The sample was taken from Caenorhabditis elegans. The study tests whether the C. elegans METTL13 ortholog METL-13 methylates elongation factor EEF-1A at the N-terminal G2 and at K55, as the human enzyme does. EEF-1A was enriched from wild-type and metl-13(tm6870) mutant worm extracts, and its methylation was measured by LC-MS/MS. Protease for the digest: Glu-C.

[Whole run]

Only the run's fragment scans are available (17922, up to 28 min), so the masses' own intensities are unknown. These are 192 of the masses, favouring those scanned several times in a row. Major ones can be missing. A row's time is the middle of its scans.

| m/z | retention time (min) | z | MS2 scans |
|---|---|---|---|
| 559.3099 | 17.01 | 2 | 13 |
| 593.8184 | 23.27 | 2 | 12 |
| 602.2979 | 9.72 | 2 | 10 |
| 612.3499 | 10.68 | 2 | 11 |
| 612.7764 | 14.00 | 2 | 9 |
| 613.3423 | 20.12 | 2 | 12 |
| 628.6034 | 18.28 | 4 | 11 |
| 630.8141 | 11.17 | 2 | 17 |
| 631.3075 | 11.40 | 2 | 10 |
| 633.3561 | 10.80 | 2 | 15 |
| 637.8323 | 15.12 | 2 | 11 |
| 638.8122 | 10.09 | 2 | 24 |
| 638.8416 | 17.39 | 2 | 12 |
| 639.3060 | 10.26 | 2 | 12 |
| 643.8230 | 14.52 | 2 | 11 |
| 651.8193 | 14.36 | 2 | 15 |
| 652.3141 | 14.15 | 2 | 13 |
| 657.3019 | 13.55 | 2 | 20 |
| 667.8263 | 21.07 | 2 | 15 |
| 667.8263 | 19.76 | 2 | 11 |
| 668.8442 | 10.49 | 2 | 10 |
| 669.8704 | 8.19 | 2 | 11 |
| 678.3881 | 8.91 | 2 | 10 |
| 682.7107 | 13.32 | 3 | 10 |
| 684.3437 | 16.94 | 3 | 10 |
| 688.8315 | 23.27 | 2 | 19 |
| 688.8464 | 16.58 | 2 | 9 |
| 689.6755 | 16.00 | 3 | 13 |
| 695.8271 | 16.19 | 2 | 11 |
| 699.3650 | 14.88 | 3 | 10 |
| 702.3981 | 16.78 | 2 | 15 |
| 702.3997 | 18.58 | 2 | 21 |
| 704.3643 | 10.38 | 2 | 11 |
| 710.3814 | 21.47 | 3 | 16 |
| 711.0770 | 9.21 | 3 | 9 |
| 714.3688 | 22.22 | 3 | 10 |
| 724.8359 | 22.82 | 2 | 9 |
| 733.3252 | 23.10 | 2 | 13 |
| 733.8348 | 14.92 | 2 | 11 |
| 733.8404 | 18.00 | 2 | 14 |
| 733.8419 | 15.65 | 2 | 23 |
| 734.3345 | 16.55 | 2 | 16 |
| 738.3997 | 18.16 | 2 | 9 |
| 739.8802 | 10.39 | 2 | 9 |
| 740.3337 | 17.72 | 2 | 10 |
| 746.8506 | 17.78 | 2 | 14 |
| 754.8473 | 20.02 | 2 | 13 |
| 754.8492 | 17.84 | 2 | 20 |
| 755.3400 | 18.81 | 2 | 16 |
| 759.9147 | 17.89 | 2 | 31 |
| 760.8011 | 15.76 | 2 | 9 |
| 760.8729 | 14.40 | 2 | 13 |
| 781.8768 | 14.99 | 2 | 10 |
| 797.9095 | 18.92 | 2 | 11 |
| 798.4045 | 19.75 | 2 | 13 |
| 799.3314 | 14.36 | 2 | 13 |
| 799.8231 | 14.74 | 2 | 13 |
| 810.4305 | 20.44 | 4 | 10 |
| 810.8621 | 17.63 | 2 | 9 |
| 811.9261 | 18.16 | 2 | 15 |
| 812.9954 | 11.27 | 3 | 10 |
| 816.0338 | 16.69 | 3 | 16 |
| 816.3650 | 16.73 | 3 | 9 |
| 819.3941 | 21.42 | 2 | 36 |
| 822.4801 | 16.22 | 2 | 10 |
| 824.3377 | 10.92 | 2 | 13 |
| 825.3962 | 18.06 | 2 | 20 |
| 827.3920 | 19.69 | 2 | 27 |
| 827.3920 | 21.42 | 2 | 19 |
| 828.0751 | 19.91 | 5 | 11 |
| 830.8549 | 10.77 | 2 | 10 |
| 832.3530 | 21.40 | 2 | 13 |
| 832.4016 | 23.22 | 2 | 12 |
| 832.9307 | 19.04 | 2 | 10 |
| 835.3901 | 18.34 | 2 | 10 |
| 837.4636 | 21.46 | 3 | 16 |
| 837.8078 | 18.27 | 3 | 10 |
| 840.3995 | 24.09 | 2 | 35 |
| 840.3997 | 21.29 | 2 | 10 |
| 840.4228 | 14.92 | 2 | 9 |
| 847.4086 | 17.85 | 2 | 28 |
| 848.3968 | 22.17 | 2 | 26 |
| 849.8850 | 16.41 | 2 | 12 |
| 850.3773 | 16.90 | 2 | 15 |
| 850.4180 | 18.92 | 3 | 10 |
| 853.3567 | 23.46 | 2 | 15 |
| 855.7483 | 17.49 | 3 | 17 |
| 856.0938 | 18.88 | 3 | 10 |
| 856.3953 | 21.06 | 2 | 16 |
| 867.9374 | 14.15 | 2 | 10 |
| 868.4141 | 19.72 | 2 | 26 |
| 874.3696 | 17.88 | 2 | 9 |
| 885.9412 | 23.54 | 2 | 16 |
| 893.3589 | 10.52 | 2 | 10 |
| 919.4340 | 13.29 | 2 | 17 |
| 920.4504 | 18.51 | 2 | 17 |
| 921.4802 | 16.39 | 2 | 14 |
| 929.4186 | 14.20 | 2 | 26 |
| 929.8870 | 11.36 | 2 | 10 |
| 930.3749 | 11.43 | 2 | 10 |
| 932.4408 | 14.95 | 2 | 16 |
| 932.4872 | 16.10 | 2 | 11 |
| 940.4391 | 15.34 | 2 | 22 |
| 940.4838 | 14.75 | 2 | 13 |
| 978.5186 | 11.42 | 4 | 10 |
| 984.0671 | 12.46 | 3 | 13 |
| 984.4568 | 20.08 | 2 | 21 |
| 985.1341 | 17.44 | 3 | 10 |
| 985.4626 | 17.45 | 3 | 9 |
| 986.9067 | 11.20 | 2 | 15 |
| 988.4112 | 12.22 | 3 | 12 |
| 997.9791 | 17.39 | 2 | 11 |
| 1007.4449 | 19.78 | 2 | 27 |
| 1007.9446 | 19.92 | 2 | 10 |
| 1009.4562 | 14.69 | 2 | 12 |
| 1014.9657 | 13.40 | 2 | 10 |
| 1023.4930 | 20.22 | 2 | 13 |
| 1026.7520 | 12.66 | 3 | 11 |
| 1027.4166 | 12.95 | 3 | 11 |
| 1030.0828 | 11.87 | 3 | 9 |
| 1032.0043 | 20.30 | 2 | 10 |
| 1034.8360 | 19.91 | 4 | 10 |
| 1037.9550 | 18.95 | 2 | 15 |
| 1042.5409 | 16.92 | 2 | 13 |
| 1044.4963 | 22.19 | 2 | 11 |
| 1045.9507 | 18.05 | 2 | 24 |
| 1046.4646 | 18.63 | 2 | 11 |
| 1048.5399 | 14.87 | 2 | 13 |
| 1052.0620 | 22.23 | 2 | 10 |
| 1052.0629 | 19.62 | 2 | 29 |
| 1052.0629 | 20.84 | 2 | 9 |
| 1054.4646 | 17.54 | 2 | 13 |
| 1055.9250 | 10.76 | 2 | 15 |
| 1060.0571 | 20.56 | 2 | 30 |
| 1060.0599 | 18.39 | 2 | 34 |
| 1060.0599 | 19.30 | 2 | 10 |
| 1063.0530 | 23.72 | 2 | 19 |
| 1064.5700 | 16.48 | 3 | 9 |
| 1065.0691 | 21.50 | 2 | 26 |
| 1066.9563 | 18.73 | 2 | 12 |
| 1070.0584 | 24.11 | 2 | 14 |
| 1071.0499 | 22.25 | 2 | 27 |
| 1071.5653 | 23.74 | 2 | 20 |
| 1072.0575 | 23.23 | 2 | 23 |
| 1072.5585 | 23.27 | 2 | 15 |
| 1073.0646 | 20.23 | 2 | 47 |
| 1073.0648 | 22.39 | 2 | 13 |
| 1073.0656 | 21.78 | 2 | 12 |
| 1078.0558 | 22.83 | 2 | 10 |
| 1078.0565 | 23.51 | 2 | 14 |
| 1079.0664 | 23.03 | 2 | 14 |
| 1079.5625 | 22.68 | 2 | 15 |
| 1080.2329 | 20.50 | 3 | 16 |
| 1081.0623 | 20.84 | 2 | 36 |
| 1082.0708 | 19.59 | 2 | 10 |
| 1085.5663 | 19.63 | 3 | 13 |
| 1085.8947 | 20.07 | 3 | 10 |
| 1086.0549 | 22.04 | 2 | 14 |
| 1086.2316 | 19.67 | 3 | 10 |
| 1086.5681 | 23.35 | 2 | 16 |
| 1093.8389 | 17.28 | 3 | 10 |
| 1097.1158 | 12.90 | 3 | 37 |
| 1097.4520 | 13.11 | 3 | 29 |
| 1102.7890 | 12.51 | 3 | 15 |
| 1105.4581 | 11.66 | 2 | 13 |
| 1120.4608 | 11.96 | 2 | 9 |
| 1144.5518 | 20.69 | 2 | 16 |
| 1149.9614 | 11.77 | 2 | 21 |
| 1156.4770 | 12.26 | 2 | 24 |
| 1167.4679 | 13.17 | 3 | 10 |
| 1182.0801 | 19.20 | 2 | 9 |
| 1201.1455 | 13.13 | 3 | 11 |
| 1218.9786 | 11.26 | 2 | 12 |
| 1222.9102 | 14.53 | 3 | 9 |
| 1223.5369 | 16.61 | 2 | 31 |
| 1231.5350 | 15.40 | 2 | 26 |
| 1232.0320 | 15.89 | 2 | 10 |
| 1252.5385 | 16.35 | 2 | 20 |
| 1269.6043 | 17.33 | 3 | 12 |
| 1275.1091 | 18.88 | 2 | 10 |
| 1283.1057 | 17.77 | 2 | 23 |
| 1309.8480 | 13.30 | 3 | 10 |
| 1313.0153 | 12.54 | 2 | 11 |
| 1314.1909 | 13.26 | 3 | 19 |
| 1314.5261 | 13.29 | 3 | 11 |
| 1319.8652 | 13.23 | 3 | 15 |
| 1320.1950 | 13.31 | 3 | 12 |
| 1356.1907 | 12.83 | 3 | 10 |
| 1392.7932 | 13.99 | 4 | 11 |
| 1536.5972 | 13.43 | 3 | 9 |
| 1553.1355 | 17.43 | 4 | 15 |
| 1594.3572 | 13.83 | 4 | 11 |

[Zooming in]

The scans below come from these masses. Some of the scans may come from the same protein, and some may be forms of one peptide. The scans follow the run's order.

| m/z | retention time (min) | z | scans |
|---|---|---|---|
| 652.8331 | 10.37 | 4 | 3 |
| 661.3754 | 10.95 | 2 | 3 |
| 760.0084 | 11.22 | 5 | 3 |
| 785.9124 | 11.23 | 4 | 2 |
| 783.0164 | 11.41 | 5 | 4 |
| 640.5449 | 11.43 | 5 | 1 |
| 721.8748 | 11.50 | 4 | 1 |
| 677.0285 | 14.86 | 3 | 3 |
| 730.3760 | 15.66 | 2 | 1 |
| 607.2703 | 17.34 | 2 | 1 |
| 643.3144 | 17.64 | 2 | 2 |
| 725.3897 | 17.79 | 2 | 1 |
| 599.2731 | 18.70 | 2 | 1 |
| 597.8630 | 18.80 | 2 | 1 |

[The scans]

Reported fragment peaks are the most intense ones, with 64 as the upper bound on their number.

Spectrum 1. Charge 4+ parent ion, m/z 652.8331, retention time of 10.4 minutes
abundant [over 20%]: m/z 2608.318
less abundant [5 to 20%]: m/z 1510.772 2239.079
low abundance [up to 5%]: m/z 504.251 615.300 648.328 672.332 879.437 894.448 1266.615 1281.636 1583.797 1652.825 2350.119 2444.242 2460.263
Candidates:
1. KLQPGAGGGSSSAPAKEEPKSAPAKEE (toss-up)
Source protein: Dihydrolipoyllysine-residue succinyltransferase component of 2-oxoglutarate dehydrogenase complex, mitochondrial (dlst-1, O45148), if the peptide is right
Peak identities: y14 (1510.772), y24 (2239.079), b18 (1652.825), y25-17 (2350.119), b26-17 (2444.242), parent-18^4 (648.328), parent (2608.318)

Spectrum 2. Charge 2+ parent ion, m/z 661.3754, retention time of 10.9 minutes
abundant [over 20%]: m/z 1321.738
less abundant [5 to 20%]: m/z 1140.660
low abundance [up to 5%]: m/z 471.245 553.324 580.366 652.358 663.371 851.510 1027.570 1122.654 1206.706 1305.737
Candidates:
1. DGAKVTAKQKLY (very likely)
Source protein: Dihydrolipoyllysine-residue succinyltransferase component of 2-oxoglutarate dehydrogenase complex, mitochondrial (dlst-1, O45148)
Peak identities: y7 (851.510), y11 (1206.706), b10 (1027.570), b11 (1140.660), b11-18 (1122.654)

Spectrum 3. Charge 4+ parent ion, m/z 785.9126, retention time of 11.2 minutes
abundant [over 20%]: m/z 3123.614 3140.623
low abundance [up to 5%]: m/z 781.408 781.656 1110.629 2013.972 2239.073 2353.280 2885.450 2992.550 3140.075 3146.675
Candidates:
1. QKLYKLQPGAGGGSSSAPAKEEPKSAPAKEE (toss-up)
Source protein: Dihydrolipoyllysine-residue succinyltransferase component of 2-oxoglutarate dehydrogenase complex, mitochondrial (dlst-1, O45148), if the peptide is right
Peak identities: y21 (2013.972), y24 (2239.073), b10-17 (1110.629), parent-18^4 (781.408), parent-17^4 (781.656), parent (3140.623)

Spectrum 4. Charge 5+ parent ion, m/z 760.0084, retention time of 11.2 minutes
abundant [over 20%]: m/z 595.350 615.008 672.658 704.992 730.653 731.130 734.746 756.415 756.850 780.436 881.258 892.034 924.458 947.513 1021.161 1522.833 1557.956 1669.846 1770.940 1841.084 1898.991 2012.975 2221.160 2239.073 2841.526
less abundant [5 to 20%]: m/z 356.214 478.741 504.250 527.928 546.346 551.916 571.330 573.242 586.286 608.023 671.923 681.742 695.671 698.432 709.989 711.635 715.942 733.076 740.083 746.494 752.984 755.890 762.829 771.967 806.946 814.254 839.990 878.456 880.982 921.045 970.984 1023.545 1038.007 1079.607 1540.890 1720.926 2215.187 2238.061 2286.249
Candidates:
1. GAKVTAKQKLYKLQPGAGGGSSSAPAKEEPKSAPAKEE (toss-up)
Source protein: Dihydrolipoyllysine-residue succinyltransferase component of 2-oxoglutarate dehydrogenase complex, mitochondrial (dlst-1, O45148), if the peptide is right
Peak identities: y14^2 (755.890), y17^2 (878.456), y22^3 (695.671), y24 (2239.073), y28^3 (924.458), y34^2 (1720.926), b14 (1557.956), b17^2 (892.034), b23 (2215.187), b24 (2286.249), b29^3 (947.513), parent-18^5 (756.415)

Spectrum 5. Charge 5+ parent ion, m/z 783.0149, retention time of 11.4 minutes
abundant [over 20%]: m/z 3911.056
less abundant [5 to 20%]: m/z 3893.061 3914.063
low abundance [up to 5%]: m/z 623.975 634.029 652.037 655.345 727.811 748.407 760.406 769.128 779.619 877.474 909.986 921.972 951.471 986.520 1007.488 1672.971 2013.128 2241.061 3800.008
Candidates:
1. DGAKVTAKQKLYKLQPGAGGGSSSAPAKEEPKSAPAKEE (toss-up)
Source protein: Dihydrolipoyllysine-residue succinyltransferase component of 2-oxoglutarate dehydrogenase complex, mitochondrial (dlst-1, O45148), if the peptide is right
Peak identities: y18^2 (921.972), y21^2 (1007.488), b15 (1672.971), b23^3 (748.407), parent-17^5 (779.619), parent (3911.056)

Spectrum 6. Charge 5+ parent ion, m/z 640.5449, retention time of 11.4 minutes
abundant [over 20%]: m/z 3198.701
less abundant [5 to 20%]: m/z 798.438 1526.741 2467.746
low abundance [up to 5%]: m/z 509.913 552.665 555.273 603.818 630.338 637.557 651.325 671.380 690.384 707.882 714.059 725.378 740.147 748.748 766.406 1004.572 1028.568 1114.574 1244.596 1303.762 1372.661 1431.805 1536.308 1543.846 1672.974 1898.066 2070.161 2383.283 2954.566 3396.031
Candidates:
1. DGAKVTAKQKLYKLQPGAGGGSSSAPAKEEPK (very likely)
Source protein: Dihydrolipoyllysine-residue succinyltransferase component of 2-oxoglutarate dehydrogenase complex, mitochondrial (dlst-1, O45148)
Peak identities: y5 (630.338), y7 (798.438), y13 (1244.596), y14^2 (651.325), y15 (1372.661), y17 (1526.741), y31^3 (1028.568), b12 (1303.762), b13 (1431.805), b15 (1672.974), b18 (1898.066), b20^3 (671.380), b21^3 (690.384), b6-17 (555.273), b25-18 (2383.283), parent (3198.701)

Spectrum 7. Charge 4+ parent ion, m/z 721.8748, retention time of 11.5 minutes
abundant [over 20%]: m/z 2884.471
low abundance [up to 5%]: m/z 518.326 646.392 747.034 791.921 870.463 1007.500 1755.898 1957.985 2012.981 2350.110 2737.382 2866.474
Candidates:
1. LYKLQPGAGGGSSSAPAKEEPKSAPAKEE (toss-up)
Source protein: Dihydrolipoyllysine-residue succinyltransferase component of 2-oxoglutarate dehydrogenase complex, mitochondrial (dlst-1, O45148), if the peptide is right
Peak identities: y17 (1755.898), y21^2 (1007.500), y24^3 (747.034), b4 (518.326), b5 (646.392), b28 (2737.382), y25-17 (2350.110), parent (2884.471)

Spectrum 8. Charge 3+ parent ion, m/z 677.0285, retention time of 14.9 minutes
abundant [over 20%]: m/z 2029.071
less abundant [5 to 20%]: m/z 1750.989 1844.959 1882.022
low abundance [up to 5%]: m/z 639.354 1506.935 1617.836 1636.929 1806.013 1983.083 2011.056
Candidates:
1. LANLGVKARDGKLAVEDME (very likely)
Source protein: Dihydrolipoyllysine-residue succinyltransferase component of 2-oxoglutarate dehydrogenase complex, mitochondrial (dlst-1, O45148)
Peak identities: y15 (1617.836), y17 (1844.959), b17 (1750.989), b18 (1882.022), parent (2029.071)

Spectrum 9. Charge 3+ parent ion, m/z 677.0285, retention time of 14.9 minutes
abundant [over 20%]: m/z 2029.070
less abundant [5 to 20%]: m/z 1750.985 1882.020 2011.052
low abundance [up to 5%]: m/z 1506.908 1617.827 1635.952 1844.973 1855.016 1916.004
Same precursor as scan 8 and at about the same time. Shared peaks include scan 8's b17, b18, y15 and y17.
Candidates:
1. LANLGVKARDGKLAVEDME (very likely)
Source protein: Dihydrolipoyllysine-residue succinyltransferase component of 2-oxoglutarate dehydrogenase complex, mitochondrial (dlst-1, O45148)
Peak identities: y15 (1617.827), y17 (1844.973), y18 (1916.004), b15 (1506.908), b16 (1635.952), b17 (1750.985), b18 (1882.020), parent (2029.070)

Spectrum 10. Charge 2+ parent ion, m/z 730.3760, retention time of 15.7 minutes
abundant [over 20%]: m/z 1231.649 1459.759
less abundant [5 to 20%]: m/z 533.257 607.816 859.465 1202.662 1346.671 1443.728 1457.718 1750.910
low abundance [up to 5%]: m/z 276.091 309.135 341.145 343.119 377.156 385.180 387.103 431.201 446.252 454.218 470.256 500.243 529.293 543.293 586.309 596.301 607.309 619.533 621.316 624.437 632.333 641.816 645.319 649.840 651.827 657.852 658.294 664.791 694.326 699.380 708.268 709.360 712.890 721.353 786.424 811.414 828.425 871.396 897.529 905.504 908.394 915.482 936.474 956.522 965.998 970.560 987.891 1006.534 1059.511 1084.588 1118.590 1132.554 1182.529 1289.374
Candidates:
1. IDPQFQVVRTQE (very likely)
Peak identities: y5 (632.333), y7 (859.465), y8 (1006.534), y10 (1231.649), y11 (1346.671), b7 (828.425), y10-17^2 (607.816), parent (1459.759), internal-DPQ (341.145), internal-PQFQVV (699.380)

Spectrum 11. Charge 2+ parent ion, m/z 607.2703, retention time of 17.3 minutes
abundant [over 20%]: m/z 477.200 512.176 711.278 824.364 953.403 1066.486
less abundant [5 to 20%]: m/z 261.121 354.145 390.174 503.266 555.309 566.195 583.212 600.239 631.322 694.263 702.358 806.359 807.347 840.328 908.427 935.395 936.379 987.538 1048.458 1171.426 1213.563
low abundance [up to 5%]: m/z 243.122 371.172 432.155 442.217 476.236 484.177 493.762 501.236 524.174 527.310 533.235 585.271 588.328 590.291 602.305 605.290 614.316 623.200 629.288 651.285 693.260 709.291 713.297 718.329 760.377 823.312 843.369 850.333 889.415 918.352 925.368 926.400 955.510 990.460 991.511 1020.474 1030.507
Candidates:
1. SM[Oxidation]NYAQIELE (near certain)
Source protein: Dihydrolipoyllysine-residue succinyltransferase component of 2-oxoglutarate dehydrogenase complex, mitochondrial (dlst-1, O45148)
Peak identities: y4 (503.266), y5 (631.322), y6 (702.358), b4 (512.176), b5 (583.212), b6 (711.278), b7 (824.364), b8 (953.403), b9 (1066.486), b5-17 (566.195), b6-18 (693.260), b8-18 (935.395), b8-17 (936.379), b9-18 (1048.458)

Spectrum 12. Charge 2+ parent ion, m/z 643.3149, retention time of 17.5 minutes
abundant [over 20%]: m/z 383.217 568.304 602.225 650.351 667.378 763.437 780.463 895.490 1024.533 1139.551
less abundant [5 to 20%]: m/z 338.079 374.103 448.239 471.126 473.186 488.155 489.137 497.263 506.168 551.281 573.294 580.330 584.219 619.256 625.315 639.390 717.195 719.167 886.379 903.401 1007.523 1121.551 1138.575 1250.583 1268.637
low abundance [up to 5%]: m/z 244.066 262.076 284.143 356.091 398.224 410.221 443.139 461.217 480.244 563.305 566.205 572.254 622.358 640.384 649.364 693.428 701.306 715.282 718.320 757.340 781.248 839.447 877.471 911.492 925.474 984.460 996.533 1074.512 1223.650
Candidates:
1. SPVVNAVLDENE (near certain)
Source protein: Dihydrolipoyllysine-residue succinyltransferase component of 2-oxoglutarate dehydrogenase complex, mitochondrial (dlst-1, O45148)
Peak identities: y4 (506.168), y5 (619.256), y6 (718.320), y8 (903.401), b5 (497.263), b6 (568.304), b7 (667.378), b8 (780.463), b9 (895.490), b10 (1024.533), b11 (1138.575), y4-18 (488.155), y4-17 (489.137), y5-17 (602.225), y6-17 (701.306), y8-17 (886.379), y9-18 (984.460), b5-17 (480.244), b6-17 (551.281), b7-18 (649.364), b7-17 (650.351), b8-17 (763.437), b9-18 (877.471), b10-17 (1007.523), b11-17 (1121.551), a10 (996.533)

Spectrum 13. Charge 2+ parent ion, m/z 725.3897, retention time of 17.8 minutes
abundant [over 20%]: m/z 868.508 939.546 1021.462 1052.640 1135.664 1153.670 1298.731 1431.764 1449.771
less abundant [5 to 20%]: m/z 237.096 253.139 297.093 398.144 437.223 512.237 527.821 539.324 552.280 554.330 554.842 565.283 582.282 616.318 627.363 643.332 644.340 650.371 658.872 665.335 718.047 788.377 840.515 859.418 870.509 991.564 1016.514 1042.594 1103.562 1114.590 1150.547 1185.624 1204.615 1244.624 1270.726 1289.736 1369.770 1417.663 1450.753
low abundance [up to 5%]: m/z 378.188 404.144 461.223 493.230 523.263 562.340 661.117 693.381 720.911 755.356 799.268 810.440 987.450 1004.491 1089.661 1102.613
Candidates:
1. IRPIM[Oxidation]QIALTYD (near certain)
Source protein: Dihydrolipoyllysine-residue succinyltransferase component of 2-oxoglutarate dehydrogenase complex, mitochondrial (dlst-1, O45148)
Peak identities: y5 (582.282), b5 (627.363), b7 (868.508), b8 (939.546), b9 (1052.640), b10 (1153.670), b11^2 (658.872), y4-18 (493.230), b10-18 (1135.664), b11-18 (1298.731), b11-17^2 (650.371), a7 (840.515), parent (1449.771)

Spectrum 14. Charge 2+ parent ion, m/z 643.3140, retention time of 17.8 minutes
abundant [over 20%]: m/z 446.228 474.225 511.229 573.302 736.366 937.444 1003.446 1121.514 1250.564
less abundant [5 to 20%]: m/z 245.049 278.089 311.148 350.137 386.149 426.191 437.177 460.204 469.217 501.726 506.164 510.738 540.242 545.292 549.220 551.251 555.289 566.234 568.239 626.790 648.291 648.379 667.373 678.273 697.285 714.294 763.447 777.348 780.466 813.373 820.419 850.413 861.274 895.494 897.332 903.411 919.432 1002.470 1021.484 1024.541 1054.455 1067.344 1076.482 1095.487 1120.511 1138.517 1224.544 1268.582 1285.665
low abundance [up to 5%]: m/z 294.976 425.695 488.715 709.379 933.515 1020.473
The same precursor as scan 12 and at about the same time. The peaks in common include that scan's b7, b8, b9, b10, y4 and y8.
Candidates:
1. SPVVNAVLDENE (very likely)
Source protein: Dihydrolipoyllysine-residue succinyltransferase component of 2-oxoglutarate dehydrogenase complex, mitochondrial (dlst-1, O45148)
Peak identities: y4 (506.164), y8 (903.411), y9 (1002.470), b7 (667.373), b8 (780.466), b9 (895.494), b10 (1024.541), b8-17 (763.447)

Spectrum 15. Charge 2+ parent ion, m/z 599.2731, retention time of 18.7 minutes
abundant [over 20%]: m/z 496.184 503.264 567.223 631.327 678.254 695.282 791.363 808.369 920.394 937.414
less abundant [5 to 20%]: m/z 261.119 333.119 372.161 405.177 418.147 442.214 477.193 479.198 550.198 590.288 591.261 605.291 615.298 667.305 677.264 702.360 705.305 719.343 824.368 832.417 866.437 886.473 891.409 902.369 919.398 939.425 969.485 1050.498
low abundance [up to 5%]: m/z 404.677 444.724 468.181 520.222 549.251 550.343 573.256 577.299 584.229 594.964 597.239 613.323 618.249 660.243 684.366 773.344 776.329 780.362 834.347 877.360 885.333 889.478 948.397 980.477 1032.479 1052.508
Relative to scan 11, this peptide measures about 15.99 Da lighter. Recurring here: scan 11's y4, y5 and y6. Shifted by that mass: that scan's b4 to 496.184, b5 to 567.223, b6 to 695.282, b7 to 808.369, b8 to 937.414.
Candidates:
1. SMNYAQIELE (near certain)
Source protein: Dihydrolipoyllysine-residue succinyltransferase component of 2-oxoglutarate dehydrogenase complex, mitochondrial (dlst-1, O45148)
Peak identities: y4 (503.264), y5 (631.327), y6 (702.360), b3 (333.119), b4 (496.184), b5 (567.223), b6 (695.282), b7 (808.369), b8 (937.414), b9 (1050.498), y5-18 (613.323), y6-18 (684.366), b5-17 (550.198), b6-18 (677.264), b6-17 (678.254), b8-18 (919.398), b8-17 (920.394), b9-18 (1032.479)

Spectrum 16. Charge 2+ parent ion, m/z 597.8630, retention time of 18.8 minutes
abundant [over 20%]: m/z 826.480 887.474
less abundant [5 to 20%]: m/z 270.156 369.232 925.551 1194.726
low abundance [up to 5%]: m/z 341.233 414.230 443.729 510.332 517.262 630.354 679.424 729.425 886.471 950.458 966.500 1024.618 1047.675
Candidates:
1. GLVVPVLRNVE (near certain)
Source protein: Dihydrolipoyllysine-residue succinyltransferase component of 2-oxoglutarate dehydrogenase complex, mitochondrial (dlst-1, O45148)
Peak identities: y5 (630.354), y6 (729.425), y7 (826.480), y8 (925.551), y9 (1024.618), b10 (1047.675), parent (1194.726), internal-PVLRNV (679.424)

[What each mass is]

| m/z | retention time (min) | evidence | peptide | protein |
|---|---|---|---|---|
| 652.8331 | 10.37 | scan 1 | KLQPGAGGGSSSAPAKEEPKSAPAKEE (uncertain) | dlst-1, if the peptide is right |
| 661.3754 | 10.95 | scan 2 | DGAKVTAKQKLY | dlst-1 |
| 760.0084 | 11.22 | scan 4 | GAKVTAKQKLYKLQPGAGGGSSSAPAKEEPKSAPAKEE (uncertain) | dlst-1, if the peptide is right |
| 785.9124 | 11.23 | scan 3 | QKLYKLQPGAGGGSSSAPAKEEPKSAPAKEE (uncertain) | dlst-1, if the peptide is right |
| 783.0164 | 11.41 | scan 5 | DGAKVTAKQKLYKLQPGAGGGSSSAPAKEEPKSAPAKEE (uncertain) | dlst-1, if the peptide is right |
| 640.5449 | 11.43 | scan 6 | DGAKVTAKQKLYKLQPGAGGGSSSAPAKEEPK | dlst-1 |
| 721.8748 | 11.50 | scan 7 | LYKLQPGAGGGSSSAPAKEEPKSAPAKEE (uncertain) | dlst-1, if the peptide is right |
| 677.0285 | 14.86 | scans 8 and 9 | LANLGVKARDGKLAVEDME | dlst-1 |
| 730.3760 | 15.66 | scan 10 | IDPQFQVVRTQE | - |
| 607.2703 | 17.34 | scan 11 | SM[Oxidation]NYAQIELE | dlst-1 |
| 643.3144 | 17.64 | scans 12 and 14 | SPVVNAVLDENE | dlst-1 |
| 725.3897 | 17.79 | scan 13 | IRPIM[Oxidation]QIALTYD | dlst-1 |
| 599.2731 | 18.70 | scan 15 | SMNYAQIELE | dlst-1 |
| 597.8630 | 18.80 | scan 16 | GLVVPVLRNVE | dlst-1 |

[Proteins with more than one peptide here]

- Scans 2, 6, 8, 9, 11, 12, 13, 14, 15 and 16: 7 peptides of Dihydrolipoyllysine-residue succinyltransferase component of 2-oxoglutarate dehydrogenase complex, mitochondrial (dlst-1, O45148). These scans cover residues 123-154, 307-318, 336-375 and 422-433 of its 463 residues. Scans 1, 3, 4, 5 and 7 may belong here too.